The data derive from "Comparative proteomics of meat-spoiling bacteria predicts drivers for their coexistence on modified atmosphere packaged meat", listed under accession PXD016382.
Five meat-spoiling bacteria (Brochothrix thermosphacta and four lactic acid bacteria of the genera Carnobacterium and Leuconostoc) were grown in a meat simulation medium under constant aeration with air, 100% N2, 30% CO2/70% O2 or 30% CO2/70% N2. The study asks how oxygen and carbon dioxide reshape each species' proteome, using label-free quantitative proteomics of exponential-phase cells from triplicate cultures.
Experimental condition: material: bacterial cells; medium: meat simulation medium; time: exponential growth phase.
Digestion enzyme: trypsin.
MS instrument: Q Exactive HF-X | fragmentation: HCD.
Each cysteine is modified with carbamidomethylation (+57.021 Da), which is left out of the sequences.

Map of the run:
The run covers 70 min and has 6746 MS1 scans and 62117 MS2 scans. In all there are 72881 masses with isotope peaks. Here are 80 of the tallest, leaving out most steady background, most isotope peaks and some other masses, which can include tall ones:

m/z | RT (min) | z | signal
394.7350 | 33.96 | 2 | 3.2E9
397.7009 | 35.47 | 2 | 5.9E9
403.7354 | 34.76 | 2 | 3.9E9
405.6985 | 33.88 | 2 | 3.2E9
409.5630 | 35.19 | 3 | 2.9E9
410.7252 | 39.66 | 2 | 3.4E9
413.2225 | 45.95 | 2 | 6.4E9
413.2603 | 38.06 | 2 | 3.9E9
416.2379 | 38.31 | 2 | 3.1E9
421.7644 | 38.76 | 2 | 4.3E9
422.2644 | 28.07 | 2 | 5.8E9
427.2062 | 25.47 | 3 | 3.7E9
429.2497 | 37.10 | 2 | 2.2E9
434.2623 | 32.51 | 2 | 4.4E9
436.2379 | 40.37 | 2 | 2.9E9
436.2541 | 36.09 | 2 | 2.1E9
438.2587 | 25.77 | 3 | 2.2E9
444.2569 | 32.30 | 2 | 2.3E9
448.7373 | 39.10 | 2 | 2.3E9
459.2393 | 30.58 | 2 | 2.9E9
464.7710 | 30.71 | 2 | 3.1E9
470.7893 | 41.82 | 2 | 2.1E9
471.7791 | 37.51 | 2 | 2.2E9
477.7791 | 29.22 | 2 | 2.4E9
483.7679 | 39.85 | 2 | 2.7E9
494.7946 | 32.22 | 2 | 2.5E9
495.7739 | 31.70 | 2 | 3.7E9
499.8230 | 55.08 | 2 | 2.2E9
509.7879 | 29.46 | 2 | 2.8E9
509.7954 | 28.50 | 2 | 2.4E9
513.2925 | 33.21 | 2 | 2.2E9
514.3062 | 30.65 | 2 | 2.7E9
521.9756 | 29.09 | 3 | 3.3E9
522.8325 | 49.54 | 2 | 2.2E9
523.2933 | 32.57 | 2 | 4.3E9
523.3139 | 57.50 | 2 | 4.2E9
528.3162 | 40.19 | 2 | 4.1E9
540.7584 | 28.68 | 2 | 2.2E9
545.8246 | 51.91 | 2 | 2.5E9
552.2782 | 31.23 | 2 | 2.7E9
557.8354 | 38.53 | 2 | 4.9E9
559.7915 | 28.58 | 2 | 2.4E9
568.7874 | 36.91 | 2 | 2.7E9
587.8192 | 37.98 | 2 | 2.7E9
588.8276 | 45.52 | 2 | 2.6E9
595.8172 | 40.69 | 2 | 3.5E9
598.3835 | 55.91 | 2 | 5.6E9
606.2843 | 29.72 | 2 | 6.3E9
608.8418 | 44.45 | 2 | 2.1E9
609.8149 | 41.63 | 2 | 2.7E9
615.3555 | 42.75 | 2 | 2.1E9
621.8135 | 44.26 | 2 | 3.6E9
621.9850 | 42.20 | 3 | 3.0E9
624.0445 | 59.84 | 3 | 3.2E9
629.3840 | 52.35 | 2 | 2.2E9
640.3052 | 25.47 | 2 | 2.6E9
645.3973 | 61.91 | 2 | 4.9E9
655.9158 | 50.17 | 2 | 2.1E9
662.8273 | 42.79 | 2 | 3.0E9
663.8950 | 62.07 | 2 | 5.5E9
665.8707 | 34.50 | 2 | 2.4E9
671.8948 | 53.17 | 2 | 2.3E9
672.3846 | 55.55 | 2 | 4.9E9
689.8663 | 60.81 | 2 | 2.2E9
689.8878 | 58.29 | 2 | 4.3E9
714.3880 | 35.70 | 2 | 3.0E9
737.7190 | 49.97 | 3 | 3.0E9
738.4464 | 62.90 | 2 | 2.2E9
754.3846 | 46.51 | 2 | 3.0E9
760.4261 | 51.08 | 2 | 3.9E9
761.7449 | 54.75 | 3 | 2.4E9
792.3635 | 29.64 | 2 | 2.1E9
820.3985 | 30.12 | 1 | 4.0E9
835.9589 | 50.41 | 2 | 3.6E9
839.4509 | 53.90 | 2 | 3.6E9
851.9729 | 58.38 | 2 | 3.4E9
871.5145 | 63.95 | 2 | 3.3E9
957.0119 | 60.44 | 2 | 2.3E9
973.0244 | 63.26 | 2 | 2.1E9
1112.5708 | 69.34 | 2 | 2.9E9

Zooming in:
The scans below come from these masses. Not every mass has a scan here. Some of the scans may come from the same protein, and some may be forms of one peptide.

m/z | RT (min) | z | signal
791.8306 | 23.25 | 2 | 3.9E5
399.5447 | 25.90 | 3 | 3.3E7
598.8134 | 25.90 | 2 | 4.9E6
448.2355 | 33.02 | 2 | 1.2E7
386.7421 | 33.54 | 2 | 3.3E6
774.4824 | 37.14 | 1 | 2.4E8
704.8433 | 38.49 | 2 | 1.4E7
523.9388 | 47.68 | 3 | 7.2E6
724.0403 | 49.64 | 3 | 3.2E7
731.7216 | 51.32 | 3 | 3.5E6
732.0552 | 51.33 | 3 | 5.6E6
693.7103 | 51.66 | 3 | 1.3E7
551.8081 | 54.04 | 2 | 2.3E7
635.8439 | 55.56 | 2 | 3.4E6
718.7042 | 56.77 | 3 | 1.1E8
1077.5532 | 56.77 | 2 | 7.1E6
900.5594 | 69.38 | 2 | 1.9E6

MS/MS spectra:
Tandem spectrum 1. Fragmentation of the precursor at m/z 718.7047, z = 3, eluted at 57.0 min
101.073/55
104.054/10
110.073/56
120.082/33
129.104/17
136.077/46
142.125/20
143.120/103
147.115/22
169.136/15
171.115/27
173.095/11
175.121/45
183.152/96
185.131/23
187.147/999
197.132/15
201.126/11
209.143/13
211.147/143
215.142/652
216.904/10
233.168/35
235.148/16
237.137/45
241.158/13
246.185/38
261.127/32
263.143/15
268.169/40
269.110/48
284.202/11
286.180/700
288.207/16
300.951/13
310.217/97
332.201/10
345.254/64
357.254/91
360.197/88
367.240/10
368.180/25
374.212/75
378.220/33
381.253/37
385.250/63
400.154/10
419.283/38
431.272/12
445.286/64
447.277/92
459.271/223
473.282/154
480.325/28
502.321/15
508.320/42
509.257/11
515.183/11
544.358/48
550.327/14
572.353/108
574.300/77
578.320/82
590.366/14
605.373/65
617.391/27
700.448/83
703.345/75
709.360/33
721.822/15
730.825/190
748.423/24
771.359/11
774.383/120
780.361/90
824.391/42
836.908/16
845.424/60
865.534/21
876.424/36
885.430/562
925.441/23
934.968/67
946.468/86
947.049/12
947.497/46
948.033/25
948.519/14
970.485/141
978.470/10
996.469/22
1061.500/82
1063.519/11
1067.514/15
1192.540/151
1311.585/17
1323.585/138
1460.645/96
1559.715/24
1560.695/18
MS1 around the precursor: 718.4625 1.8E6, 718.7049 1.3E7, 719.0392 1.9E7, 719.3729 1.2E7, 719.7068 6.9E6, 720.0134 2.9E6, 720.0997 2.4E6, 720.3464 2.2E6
Top candidate: TLAVPIVHMMDTAAEDGNIR (firm)
Peak identities:
175.121,y1
288.207,y2
459.271,y4
574.300,y5
703.345,y6
774.383,y7
845.424,y8
946.468,y9
1061.500,y10
1192.540,y11
1323.585,y12
1460.645,y13
730.825,y13++
1559.715,y14
780.361,y14++
836.908,y15++
885.430,y16++
934.968,y17++
970.485,y18++
215.142,b2
286.180,b3
385.250,b4
721.822,y13-H2O++
771.359,y14-H2O++
876.424,y16-H2O++
197.132,b2-H2O
268.169,b3-H2O
367.240,b4-H2O
925.441,b18-NH3++
187.147,a2
357.254,a4
143.120,AV-CO internal
171.115,AV internal
173.095,TA internal
183.152,PI-CO internal
185.131,LA internal
209.143,VH-CO internal
211.147,PI internal
237.137,VH internal
269.110,HM internal
284.202,LAV internal
310.217,VPI internal
368.180,VHM internal
381.253,LAVP internal
400.154,HMM internal
447.277,PIVH internal
515.183,HMMD internal
578.320,PIVHM internal
709.360,PIVHMM internal
104.054,immonium M
110.073,immonium H

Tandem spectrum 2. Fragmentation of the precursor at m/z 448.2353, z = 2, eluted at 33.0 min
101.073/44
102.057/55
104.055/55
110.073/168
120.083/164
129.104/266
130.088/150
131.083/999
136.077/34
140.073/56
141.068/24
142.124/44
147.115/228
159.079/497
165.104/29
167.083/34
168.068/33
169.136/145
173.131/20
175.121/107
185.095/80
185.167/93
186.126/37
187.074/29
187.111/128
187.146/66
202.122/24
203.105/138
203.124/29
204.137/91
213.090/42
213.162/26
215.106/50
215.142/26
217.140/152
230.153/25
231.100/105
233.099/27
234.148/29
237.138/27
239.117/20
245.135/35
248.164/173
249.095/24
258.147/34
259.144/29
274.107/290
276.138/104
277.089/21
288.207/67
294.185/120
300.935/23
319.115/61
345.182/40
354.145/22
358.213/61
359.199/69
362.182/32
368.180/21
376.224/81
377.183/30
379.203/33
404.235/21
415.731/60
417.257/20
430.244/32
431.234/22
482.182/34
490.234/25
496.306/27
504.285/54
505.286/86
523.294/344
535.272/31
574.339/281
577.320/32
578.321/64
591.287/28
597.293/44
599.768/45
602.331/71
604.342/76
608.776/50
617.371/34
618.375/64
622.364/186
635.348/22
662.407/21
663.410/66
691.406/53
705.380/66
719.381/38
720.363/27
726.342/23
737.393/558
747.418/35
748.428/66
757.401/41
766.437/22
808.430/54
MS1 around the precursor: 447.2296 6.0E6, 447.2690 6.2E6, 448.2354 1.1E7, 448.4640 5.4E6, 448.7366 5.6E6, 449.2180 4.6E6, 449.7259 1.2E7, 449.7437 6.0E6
Top candidate: SADVFQTK (firm)
Peak identities:
147.115,y1
248.164,y2
376.224,y3
523.294,y4
622.364,y5
737.393,y6
808.430,y7
159.079,b2
274.107,b3
129.104,y1-H2O
130.088,y1-NH3
230.153,y2-H2O
358.213,y3-H2O
359.199,y3-NH3
505.286,y4-H2O
719.381,y6-H2O
720.363,y6-NH3
141.068,b2-H2O
131.083,a2
187.074,AD internal
187.111,DV-CO internal
215.106,DV internal
276.138,FQ internal
490.234,DVFQ internal
101.073,immonium Q
120.083,immonium F

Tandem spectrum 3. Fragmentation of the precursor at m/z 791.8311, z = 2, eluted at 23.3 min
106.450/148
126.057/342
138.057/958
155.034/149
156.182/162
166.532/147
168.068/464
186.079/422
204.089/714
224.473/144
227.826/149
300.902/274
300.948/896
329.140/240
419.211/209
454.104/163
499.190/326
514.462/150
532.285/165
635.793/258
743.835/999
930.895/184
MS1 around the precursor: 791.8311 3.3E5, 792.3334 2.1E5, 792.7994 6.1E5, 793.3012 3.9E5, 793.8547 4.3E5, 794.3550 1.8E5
Top candidate: unknown

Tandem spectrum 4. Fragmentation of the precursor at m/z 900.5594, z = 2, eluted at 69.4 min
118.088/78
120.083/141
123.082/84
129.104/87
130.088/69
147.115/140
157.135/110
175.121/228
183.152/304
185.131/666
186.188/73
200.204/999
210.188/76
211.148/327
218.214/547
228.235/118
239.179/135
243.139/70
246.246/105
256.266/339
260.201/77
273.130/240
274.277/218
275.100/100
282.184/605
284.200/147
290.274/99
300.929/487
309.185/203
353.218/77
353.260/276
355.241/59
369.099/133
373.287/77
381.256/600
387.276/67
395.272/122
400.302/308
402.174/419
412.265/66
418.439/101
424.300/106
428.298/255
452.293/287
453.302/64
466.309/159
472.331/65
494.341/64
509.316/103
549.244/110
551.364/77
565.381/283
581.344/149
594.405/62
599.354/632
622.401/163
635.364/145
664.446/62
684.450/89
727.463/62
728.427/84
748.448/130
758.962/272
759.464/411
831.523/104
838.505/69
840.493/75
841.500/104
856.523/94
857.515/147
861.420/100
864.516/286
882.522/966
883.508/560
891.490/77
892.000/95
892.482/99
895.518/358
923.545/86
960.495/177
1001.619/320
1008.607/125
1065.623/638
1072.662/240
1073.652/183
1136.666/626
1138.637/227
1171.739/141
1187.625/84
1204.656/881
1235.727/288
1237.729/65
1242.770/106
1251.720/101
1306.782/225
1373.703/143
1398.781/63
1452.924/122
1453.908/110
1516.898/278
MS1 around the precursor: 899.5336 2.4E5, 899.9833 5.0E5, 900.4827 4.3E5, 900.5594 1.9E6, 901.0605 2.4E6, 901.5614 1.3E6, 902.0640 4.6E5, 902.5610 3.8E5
Top candidate: IAVPLAVAGLFLTM(ox)IVR (firm)
Peak identities:
175.121,y1
387.276,y3
635.364,y5
748.448,y6
895.518,y7
1008.607,y8
1065.623,y9
1136.666,y10
1235.727,y11
1306.782,y12
1516.898,y14
758.962,y14++
185.131,b2
284.200,b3
381.256,b4
494.341,b5
565.381,b6
664.446,b7
684.450,y6-CH4SO
831.523,y7-CH4SO
1072.662,y10-CH4SO
1171.739,y11-CH4SO
1242.770,y12-CH4SO
157.135,a2
353.260,a4
282.184,PLA internal
355.241,LAVA internal
452.293,PLAVA internal
509.316,PLAVAG internal
120.083,immonium F
759.464,y14++ isotope

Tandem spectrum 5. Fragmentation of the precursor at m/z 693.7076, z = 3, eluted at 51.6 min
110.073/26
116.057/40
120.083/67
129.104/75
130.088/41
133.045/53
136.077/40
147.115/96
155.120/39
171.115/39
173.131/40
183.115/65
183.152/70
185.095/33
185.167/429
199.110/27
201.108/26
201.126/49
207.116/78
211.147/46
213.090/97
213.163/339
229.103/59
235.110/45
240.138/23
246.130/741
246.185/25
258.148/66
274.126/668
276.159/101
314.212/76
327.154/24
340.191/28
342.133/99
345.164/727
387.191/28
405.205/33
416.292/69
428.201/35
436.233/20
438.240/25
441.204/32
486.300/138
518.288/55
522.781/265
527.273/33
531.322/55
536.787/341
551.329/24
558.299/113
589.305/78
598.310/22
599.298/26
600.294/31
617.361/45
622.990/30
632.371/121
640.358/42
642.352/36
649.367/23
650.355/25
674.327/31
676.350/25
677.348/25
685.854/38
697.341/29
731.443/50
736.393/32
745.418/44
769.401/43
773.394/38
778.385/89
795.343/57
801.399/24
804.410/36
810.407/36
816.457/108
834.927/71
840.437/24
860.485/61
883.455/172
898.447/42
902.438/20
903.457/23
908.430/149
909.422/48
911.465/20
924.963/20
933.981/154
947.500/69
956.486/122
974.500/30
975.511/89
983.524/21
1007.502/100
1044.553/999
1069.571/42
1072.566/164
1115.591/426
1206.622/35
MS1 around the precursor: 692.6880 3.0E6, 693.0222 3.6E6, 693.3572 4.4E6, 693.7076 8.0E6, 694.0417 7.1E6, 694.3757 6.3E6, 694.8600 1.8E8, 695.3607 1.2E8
Top candidate: IVTPLGYEHLGYSYPIEK (firm)
Peak identities:
147.115,y1
276.159,y2
486.300,y4
649.367,y5
736.393,y6
956.486,y8
1069.571,y9
1206.622,y10
778.385,y13++
834.927,y14++
883.455,y15++
589.305,y15+++
933.981,y16++
622.990,y16+++
983.524,y17++
213.163,b2
314.212,b3
129.104,y1-H2O
130.088,y1-NH3
258.148,y2-H2O
974.500,y17-H2O++
185.167,a2
340.191,PIE internal
697.341,PLGYEH internal
110.073,immonium H
136.077,immonium Y
Likely co-fragmented peptide: SFMDKGELVPDEVTNGIVK, charge 3, m/z 693.37; its peaks: b2 235.110, y2 246.185, y4 416.292, b7 795.343, b8 908.430, b9 1007.502

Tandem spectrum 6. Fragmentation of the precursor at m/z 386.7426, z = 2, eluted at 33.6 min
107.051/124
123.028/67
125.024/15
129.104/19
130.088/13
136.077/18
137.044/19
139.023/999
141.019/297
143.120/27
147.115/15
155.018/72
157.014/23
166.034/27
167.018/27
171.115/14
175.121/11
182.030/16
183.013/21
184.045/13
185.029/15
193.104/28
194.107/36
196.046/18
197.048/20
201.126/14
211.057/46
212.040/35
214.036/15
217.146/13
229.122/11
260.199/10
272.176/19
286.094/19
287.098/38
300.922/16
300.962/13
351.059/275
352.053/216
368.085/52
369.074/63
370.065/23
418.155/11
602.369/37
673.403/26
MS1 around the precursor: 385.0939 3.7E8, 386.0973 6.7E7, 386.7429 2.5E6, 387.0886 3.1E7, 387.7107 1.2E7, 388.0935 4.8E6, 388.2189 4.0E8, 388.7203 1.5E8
Top candidate: VAERVAK (speculative)
Peak identities:
147.115,y1
602.369,y5
673.403,y6
171.115,b2
129.104,y1-H2O
130.088,y1-NH3
201.126,y2-NH3
143.120,a2

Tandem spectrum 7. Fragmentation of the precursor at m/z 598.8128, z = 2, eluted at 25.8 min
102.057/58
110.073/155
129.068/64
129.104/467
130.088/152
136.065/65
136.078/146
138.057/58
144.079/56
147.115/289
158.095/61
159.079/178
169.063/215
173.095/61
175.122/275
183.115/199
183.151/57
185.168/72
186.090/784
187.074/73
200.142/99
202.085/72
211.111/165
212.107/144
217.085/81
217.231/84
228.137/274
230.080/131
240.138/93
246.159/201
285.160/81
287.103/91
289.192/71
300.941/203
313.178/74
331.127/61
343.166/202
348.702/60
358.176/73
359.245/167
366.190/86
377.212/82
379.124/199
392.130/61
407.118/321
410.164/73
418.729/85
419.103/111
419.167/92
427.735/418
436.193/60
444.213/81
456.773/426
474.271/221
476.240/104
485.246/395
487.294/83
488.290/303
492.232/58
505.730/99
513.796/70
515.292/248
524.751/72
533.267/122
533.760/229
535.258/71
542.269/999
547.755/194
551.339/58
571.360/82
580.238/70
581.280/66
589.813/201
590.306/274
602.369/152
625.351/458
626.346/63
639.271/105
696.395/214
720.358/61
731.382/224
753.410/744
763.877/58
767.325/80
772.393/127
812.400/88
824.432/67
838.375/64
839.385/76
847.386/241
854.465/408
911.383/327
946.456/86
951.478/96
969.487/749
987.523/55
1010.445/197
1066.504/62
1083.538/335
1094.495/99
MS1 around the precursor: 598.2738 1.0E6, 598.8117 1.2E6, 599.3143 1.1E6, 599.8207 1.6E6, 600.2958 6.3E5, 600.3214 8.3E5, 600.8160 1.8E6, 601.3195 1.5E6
Top candidate: INDTGAHEIAR (firm)
Peak identities:
175.122,y1
246.159,y2
359.245,y3
488.290,y4
625.351,y5
313.178,y5++
696.395,y6
348.702,y6++
753.410,y7
377.212,y7++
854.465,y8
427.735,y8++
969.487,y9
485.246,y9++
1083.538,y10
542.269,y10++
228.137,b2
343.166,b3
444.213,b4
838.375,b8
158.095,y1-NH3
418.729,y8-H2O++
951.478,y9-H2O
476.240,y9-H2O++
1066.504,y10-NH3
533.267,y10-H2O++
533.760,y10-NH3++
211.111,b2-NH3
200.142,a2
589.813,prec-H2O++
590.306,prec-NH3++
129.068,GA internal
159.079,TG internal
202.085,ND-CO internal
217.085,DT internal
230.080,ND internal
331.127,NDT internal
102.057,immonium E
110.073,immonium H
Likely co-fragmented peptide: GQVGSQMGM(ox)ER, charge 2, m/z 598.27; its peaks: b2 186.090, b3 285.160, y5 639.271, y6 767.325, y8 911.383

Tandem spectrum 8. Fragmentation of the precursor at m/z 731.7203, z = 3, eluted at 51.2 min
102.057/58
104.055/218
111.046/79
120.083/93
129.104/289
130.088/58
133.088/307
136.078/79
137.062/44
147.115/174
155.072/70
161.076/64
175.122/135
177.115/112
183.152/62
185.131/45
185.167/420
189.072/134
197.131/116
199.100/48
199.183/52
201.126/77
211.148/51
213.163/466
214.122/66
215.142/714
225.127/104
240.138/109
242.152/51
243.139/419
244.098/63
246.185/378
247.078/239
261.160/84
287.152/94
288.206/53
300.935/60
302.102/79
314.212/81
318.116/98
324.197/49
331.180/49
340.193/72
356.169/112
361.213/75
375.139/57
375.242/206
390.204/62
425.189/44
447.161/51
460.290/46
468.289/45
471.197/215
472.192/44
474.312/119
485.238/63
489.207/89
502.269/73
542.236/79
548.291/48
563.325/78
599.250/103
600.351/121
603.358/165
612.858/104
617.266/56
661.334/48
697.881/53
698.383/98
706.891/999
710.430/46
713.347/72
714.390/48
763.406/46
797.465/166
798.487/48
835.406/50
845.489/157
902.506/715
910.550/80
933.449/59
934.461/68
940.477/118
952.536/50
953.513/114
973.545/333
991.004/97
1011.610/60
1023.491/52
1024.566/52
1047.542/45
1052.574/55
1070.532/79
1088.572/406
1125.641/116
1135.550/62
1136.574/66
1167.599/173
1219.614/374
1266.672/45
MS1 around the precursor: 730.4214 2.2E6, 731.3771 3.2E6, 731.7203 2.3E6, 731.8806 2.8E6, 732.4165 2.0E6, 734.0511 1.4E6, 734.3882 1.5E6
Against scan 5, this peptide measures about 114.04 Da heavier. The peaks in common include that scan's b2 and b3. Shifted by that mass, divided by the ion's charge: that scan's y1 to 261.160 (y2 here), y2 to 390.204 (y3 here), y5 to 763.406 (y6 here), y8 to 1070.532 (y9 here), y13++ to 835.406 (y14++ here).
Top candidate: IVTPLGYEHLGYSYPIEKN (fair)
Peak identities:
261.160,y2
390.204,y3
763.406,y6
1070.532,y9
835.406,y14++
940.477,y16++
991.004,y17++
213.163,b2
314.212,b3
185.167,a2
102.057,immonium E
136.078,immonium Y
Likely co-fragmented peptide: EIMDAGIEEVSIR, charge 2, m/z 731.37; its peaks: y1 175.122, b2 243.139, y2 288.206, y3 375.242, y4 474.312, b4 489.207, y5 603.358, b6 617.266, y7 845.489, y8 902.506, y9 973.545, y10 1088.572, y11 1219.614

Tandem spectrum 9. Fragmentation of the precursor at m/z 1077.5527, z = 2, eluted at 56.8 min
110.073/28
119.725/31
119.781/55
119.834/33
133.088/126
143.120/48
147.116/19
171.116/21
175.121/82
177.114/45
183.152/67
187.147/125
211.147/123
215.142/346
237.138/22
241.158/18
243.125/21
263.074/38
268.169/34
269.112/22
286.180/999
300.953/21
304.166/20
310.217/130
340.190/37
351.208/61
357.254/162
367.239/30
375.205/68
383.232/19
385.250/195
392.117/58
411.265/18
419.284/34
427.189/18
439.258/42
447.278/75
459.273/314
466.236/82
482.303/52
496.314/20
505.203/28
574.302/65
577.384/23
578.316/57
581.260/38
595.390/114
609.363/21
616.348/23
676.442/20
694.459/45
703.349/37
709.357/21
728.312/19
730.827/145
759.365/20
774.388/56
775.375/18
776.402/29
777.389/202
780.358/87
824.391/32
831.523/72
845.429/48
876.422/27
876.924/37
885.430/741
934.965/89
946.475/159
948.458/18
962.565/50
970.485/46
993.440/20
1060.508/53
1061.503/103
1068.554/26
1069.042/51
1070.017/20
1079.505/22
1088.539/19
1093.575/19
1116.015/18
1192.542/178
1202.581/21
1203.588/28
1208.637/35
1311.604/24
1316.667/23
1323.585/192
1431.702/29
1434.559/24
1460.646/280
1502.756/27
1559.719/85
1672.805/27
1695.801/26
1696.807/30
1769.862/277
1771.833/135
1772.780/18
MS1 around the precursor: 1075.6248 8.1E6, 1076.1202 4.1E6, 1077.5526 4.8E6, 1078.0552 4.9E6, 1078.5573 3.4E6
Same neutral mass as scan 1, at another charge and at about the same time. Shared peaks include that scan's y12, y13, y13++, y14, y14++, y16++, y17++ and y18++.
Top candidate: TLAVPIVHMMDTAAEDGNIR (firm)
Peak identities:
175.121,y1
459.273,y4
574.302,y5
703.349,y6
774.388,y7
845.429,y8
946.475,y9
1061.503,y10
1192.542,y11
1323.585,y12
1460.646,y13
730.827,y13++
1559.719,y14
780.358,y14++
1672.805,y15
1769.862,y16
885.430,y16++
934.965,y17++
970.485,y18++
215.142,b2
286.180,b3
385.250,b4
482.303,b5
595.390,b6
694.459,b7
831.523,b8
962.565,b9
1208.637,b11
876.924,b17++
876.422,y16-H2O++
268.169,b3-H2O
367.239,b4-H2O
577.384,b6-H2O
676.442,b7-H2O
187.147,a2
357.254,a4
1068.554,prec-H2O++
1069.042,prec-NH3++
143.120,AV-CO internal
171.116,AV internal
183.152,PI-CO internal
211.147,PI internal
237.138,VH internal
269.112,HM internal
310.217,VPI internal
447.278,PIVH internal
578.316,PIVHM internal
110.073,immonium H

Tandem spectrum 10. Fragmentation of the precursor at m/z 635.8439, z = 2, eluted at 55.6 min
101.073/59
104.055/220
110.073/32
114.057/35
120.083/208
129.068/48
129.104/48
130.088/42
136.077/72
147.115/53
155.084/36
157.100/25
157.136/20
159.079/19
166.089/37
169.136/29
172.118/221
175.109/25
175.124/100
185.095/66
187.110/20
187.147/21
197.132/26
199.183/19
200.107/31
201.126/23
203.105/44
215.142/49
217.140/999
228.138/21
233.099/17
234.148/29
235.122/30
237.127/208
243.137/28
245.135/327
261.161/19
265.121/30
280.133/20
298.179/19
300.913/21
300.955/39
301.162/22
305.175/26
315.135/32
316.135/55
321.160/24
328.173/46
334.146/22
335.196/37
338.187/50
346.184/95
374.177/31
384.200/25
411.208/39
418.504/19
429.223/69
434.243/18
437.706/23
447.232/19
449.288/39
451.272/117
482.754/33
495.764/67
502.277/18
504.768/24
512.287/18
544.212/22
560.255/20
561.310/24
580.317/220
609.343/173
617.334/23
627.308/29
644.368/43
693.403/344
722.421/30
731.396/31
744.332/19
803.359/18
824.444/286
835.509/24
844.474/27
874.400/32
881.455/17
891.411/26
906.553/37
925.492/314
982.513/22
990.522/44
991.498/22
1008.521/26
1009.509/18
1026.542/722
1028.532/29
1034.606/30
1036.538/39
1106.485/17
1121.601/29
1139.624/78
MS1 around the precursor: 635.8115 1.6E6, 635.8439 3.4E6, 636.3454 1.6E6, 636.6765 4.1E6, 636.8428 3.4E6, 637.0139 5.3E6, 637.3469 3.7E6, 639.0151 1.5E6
Top candidate: MLTTMIELYR (good)
Peak identities:
175.124,y1
338.187,y2
451.272,y3
580.317,y4
693.403,y5
824.444,y6
925.492,y7
1026.542,y8
1139.624,y9
245.135,b2
346.184,b3
447.232,b4
321.160,y2-NH3
434.243,y3-NH3
1009.509,y8-NH3
504.768,y8-H2O++
561.310,y9-H2O++
328.173,b3-H2O
429.223,b4-H2O
217.140,a2
175.109,TT-CO internal
185.095,TT-H2O internal
187.147,LT-CO internal
197.132,LT-H2O internal
203.105,TT internal
215.142,LT internal
233.099,TM internal
243.137,IE internal
316.135,TTM-H2O internal
334.146,TTM internal
374.177,MIE internal
104.055,immonium M
136.077,immonium Y

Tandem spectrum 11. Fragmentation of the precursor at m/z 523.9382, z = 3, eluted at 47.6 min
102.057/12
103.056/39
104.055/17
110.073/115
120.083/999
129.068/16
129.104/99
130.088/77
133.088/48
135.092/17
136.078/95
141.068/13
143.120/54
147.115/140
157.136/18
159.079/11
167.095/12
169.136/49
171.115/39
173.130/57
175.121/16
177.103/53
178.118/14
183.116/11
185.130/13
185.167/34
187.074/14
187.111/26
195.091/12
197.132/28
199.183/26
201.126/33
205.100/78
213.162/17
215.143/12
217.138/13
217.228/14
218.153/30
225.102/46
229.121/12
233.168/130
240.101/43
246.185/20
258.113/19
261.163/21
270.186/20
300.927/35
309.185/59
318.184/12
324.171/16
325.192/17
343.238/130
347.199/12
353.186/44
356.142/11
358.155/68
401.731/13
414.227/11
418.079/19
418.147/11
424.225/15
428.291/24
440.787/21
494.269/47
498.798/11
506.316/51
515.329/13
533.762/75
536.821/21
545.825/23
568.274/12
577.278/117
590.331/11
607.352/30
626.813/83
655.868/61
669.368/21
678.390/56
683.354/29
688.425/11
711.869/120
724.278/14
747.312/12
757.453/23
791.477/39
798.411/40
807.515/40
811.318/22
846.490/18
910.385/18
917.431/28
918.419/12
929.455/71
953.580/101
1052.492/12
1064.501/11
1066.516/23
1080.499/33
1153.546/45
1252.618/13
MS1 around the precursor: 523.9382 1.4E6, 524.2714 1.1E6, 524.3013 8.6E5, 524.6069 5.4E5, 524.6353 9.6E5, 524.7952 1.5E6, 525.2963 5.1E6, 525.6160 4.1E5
Top candidate: FGIVSHMEYYPVK (firm)
Peak identities:
147.115,y1
246.185,y2
343.238,y3
669.368,y5
798.411,y6
929.455,y7
1066.516,y8
533.762,y8++
1153.546,y9
577.278,y9++
1252.618,y10
626.813,y10++
683.354,y11++
711.869,y12++
205.100,b2
318.184,b3
1064.501,b9
129.104,y1-H2O
130.088,y1-NH3
568.274,y9-H2O++
177.103,a2
143.120,GI-CO internal
169.136,PV-CO internal
171.115,GI internal
185.167,IV-CO internal
187.111,VS internal
197.132,PV internal
213.162,IV internal
225.102,SH internal
270.186,GIV internal
324.171,VSH internal
356.142,SHM internal
102.057,immonium E
104.055,immonium M
110.073,immonium H
120.083,immonium F
136.078,immonium Y
Likely co-fragmented peptide: EQIAIFEAK, charge 2, m/z 524.80; its peaks: y2 218.153, b2 258.113, y3 347.199, y4 494.269, y5 607.352, y6 678.390, y7 791.477

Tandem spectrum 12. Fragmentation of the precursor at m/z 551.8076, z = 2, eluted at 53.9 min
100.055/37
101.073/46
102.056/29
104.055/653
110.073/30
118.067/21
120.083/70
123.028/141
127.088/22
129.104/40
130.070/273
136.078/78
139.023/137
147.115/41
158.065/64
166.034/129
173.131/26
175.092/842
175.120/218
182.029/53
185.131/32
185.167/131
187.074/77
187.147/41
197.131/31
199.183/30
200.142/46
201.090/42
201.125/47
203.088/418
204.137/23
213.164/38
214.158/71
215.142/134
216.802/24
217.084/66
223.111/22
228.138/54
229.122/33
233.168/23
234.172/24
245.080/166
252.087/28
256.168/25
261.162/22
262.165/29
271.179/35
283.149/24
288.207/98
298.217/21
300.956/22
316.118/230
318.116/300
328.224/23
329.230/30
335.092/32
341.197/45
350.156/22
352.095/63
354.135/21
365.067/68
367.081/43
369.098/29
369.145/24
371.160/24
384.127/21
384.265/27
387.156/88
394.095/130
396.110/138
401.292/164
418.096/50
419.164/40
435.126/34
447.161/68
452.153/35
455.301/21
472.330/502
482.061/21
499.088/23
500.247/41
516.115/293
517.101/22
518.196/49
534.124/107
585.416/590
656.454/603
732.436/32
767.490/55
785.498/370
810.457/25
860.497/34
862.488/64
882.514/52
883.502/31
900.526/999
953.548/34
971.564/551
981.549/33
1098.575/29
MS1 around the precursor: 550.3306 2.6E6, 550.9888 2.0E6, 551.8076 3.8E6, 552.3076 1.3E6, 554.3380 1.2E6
Top candidate: MADEALALLR (firm)
Peak identities:
175.120,y1
288.207,y2
401.292,y3
472.330,y4
585.416,y5
656.454,y6
785.498,y7
900.526,y8
971.564,y9
203.088,b2
318.116,b3
447.161,b4
518.196,b5
271.179,y2-NH3
384.265,y3-NH3
455.301,y4-NH3
767.490,y7-H2O
882.514,y8-H2O
883.502,y8-NH3
953.548,y9-H2O
175.092,a2
419.164,a4
185.131,AL internal
187.074,AD internal
201.090,EA internal
217.084,DE-CO internal
245.080,DE internal
256.168,ALA internal
298.217,LAL internal
316.118,ADE internal
387.156,ADEA internal
102.056,immonium E
104.055,immonium M

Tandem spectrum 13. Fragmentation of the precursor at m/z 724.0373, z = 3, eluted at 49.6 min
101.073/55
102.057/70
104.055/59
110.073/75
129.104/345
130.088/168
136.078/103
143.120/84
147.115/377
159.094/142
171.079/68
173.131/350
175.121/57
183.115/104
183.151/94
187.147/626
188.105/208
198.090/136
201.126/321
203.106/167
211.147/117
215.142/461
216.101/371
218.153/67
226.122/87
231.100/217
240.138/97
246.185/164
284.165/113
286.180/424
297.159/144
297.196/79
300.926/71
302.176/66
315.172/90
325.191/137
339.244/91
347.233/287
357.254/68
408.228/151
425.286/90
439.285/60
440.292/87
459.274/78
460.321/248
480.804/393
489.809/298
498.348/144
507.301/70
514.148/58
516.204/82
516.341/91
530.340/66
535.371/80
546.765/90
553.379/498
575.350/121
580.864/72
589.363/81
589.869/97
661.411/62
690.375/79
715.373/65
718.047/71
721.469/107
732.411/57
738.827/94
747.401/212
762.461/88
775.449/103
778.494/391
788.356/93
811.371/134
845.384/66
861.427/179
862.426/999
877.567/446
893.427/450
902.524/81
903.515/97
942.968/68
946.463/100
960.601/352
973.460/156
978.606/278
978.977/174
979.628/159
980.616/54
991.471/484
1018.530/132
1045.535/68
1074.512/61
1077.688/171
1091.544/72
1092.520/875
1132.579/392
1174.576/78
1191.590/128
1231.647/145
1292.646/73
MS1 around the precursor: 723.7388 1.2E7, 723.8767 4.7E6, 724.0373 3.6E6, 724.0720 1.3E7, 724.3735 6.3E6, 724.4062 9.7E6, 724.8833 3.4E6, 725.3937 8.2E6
Relative to scan 1, this peptide measures about 16.00 Da heavier. Shared peaks include that scan's b2, b3, y1, y4 and y9. Shifted by that mass, divided by the ion's charge: that scan's y13++ to 738.827, y14++ to 788.356, y16++ to 893.427, y17++ to 942.968.
Top candidate: TLAVPIVHMM(ox)DTAAEDGNIR (tentative) or TLAVPIVHM(ox)MDTAAEDGNIR (speculative)
Peak identities under the best match:
175.121,y1
459.274,y4
946.463,y9
738.827,y13++
788.356,y14++
893.427,y16++
942.968,y17++
215.142,b2
286.180,b3
861.427,y16-CH4SO++
187.147,a2
102.057,immonium E
104.055,immonium M
110.073,immonium H

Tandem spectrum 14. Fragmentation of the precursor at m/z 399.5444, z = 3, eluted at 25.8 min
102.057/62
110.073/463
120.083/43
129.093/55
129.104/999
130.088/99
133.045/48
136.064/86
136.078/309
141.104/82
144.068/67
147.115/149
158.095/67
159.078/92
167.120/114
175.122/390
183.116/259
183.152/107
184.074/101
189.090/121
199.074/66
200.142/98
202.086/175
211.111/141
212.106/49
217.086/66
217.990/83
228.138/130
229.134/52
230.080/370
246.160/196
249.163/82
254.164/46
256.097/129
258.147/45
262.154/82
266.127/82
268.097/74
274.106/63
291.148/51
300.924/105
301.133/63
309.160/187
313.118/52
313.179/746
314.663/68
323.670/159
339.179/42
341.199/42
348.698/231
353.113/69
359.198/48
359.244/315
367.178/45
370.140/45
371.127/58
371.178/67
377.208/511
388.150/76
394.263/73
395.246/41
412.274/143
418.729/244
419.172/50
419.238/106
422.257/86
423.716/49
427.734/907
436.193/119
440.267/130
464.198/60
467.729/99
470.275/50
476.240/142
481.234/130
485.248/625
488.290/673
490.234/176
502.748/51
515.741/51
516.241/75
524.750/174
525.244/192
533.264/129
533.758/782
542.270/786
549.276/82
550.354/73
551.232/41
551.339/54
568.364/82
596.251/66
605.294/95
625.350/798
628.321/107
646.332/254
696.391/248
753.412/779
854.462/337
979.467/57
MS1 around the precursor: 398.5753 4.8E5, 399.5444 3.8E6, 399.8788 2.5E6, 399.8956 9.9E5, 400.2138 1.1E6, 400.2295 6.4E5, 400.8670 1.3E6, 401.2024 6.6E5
The same neutral mass as scan 7, at another charge and at about the same time. The peaks in common include that scan's y6, y6++, y7, y7++, y8, y8++, y9++ and y10++.
Top candidate: INDTGAHEIAR (firm)
Peak identities:
175.122,y1
246.160,y2
359.244,y3
488.290,y4
625.350,y5
313.179,y5++
696.391,y6
348.698,y6++
753.412,y7
377.208,y7++
854.462,y8
427.734,y8++
485.248,y9++
542.270,y10++
228.138,b2
158.095,y1-NH3
229.134,y2-NH3
470.275,y4-H2O
418.729,y8-H2O++
476.240,y9-H2O++
533.264,y10-H2O++
533.758,y10-NH3++
211.111,b2-NH3
502.748,b10-H2O++
200.142,a2
159.078,TG internal
189.090,DT-CO internal
199.074,DT-H2O internal
202.086,ND-CO internal
217.086,DT internal
230.080,ND internal
256.097,DTG-H2O internal
266.127,GAH internal
274.106,DTG internal
367.178,TGAH internal
388.150,NDTG internal
102.057,immonium E
110.073,immonium H

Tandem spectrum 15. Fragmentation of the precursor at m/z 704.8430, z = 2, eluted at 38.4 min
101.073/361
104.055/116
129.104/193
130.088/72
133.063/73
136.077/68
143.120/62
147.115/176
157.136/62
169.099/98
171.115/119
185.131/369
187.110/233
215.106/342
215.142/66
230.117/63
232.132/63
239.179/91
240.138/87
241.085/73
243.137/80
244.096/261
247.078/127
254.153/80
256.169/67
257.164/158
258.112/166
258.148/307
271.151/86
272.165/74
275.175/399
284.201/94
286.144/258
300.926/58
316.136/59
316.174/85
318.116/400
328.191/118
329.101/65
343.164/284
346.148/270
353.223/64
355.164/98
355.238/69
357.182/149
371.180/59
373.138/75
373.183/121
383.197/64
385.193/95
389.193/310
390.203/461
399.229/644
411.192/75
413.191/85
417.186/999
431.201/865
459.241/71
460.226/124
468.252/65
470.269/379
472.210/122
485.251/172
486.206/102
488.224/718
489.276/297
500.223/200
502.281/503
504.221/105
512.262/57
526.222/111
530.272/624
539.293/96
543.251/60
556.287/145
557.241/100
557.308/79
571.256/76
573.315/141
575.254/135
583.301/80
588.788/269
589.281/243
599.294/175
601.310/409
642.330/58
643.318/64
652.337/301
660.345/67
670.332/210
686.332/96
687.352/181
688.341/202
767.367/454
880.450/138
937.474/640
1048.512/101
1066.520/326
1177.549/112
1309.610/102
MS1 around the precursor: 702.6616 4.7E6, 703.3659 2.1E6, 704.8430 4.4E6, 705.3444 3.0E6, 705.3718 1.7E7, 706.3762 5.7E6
Top candidate: VDQEGLDYVDQK (firm)
Peak identities:
147.115,y1
275.175,y2
390.203,y3
489.276,y4
652.337,y5
767.367,y6
880.450,y7
937.474,y8
1066.520,y9
1309.610,y11
215.106,b2
343.164,b3
472.210,b4
129.104,y1-H2O
130.088,y1-NH3
257.164,y2-H2O
258.148,y2-NH3
1048.512,y9-H2O
1177.549,y10-NH3
588.788,y10-H2O++
589.281,y10-NH3++
187.110,a2
286.144,GLD internal
373.138,DQE internal
101.073,immonium Q
136.077,immonium Y

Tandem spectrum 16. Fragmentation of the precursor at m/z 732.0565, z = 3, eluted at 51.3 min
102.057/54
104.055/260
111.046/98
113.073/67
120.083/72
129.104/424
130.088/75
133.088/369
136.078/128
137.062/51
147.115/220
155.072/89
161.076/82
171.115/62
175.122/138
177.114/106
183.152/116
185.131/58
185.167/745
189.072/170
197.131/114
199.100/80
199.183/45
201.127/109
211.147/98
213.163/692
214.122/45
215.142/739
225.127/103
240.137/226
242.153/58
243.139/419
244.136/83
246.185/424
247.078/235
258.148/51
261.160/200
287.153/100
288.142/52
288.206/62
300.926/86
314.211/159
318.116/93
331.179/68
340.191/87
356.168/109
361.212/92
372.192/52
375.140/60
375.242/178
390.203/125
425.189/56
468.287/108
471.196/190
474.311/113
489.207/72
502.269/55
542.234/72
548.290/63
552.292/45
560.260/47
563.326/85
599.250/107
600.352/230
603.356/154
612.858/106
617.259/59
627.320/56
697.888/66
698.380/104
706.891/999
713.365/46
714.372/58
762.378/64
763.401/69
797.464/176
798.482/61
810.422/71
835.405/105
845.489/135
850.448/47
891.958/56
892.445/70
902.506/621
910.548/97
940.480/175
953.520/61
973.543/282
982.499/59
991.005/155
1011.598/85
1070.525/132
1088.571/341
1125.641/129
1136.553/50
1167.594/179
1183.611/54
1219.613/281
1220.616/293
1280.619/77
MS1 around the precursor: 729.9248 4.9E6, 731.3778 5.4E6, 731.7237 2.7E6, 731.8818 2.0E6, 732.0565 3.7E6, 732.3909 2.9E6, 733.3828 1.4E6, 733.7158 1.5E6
Top candidate: IVTPLGYEHLGYSYPIEKN at M+1 (firm)
Peak identities:
261.160,y2
390.203,y3
600.352,y5
763.401,y6
850.448,y7
1070.525,y9
1183.611,y10
835.405,y14++
891.958,y15++
940.480,y16++
627.320,y16+++
991.005,y17++
213.163,b2
314.211,b3
244.136,y2-NH3
372.192,y3-H2O
243.139,y4-H2O++
982.499,y17-NH3++
185.167,a2
340.191,PIE internal
468.287,PIEK internal
471.196,GYSY internal
102.057,immonium E
136.078,immonium Y

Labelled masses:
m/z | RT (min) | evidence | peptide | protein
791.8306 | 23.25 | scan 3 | not assigned | -
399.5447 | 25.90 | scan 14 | INDTGAHEIAR | ruvB
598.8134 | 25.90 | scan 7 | INDTGAHEIAR | ruvB
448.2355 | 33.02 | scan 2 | SADVFQTK | ruvB
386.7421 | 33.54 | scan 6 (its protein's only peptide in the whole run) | VAERVAK (only a guess) | kdpC, if the peptide is right (rests on one peptide)
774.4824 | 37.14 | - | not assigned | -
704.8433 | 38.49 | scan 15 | VDQEGLDYVDQK | ruvB
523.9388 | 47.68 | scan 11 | FGIVSHMEYYPVK | ruvB
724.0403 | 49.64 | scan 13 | TLAVPIVHMM(ox)DTAAEDGNIR (site uncertain) | PTS mannose/fructose/sorbose transporter subunit IIC (A0A2R8A4D0)
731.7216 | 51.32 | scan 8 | IVTPLGYEHLGYSYPIEKN (uncertain) | ruvB, if the peptide is right
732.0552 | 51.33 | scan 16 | IVTPLGYEHLGYSYPIEKN at M+1 | ruvB
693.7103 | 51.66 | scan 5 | IVTPLGYEHLGYSYPIEK | ruvB
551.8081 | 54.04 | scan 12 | MADEALALLR | ruvB
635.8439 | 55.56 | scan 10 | MLTTMIELYR | ruvB
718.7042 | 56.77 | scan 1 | TLAVPIVHMMDTAAEDGNIR | PTS mannose/fructose/sorbose transporter subunit IIC (A0A2R8A4D0)
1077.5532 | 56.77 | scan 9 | TLAVPIVHMMDTAAEDGNIR | PTS mannose/fructose/sorbose transporter subunit IIC (A0A2R8A4D0)
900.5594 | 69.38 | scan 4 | IAVPLAVAGLFLTM(ox)IVR | PTS mannose/fructose/sorbose transporter subunit IIC (A0A2R8A4D0)

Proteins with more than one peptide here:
- Scans 1, 4, 9 and 13: 2 peptides of PTS mannose/fructose/sorbose transporter subunit IIC (CKN69_02935, A0A2R8A4D0). These scans cover residues 99-135 of its 267 residues.
- Scans 2, 5, 7, 10, 11, 12, 14, 15 and 16: 8 peptides of Holliday junction branch migration complex subunit RuvB (ruvB, A0A2R8A1F0). These scans cover residues 176-188, 197-215, 247-278 and 320-338 of its 338 residues. Scan 8 may belong here too.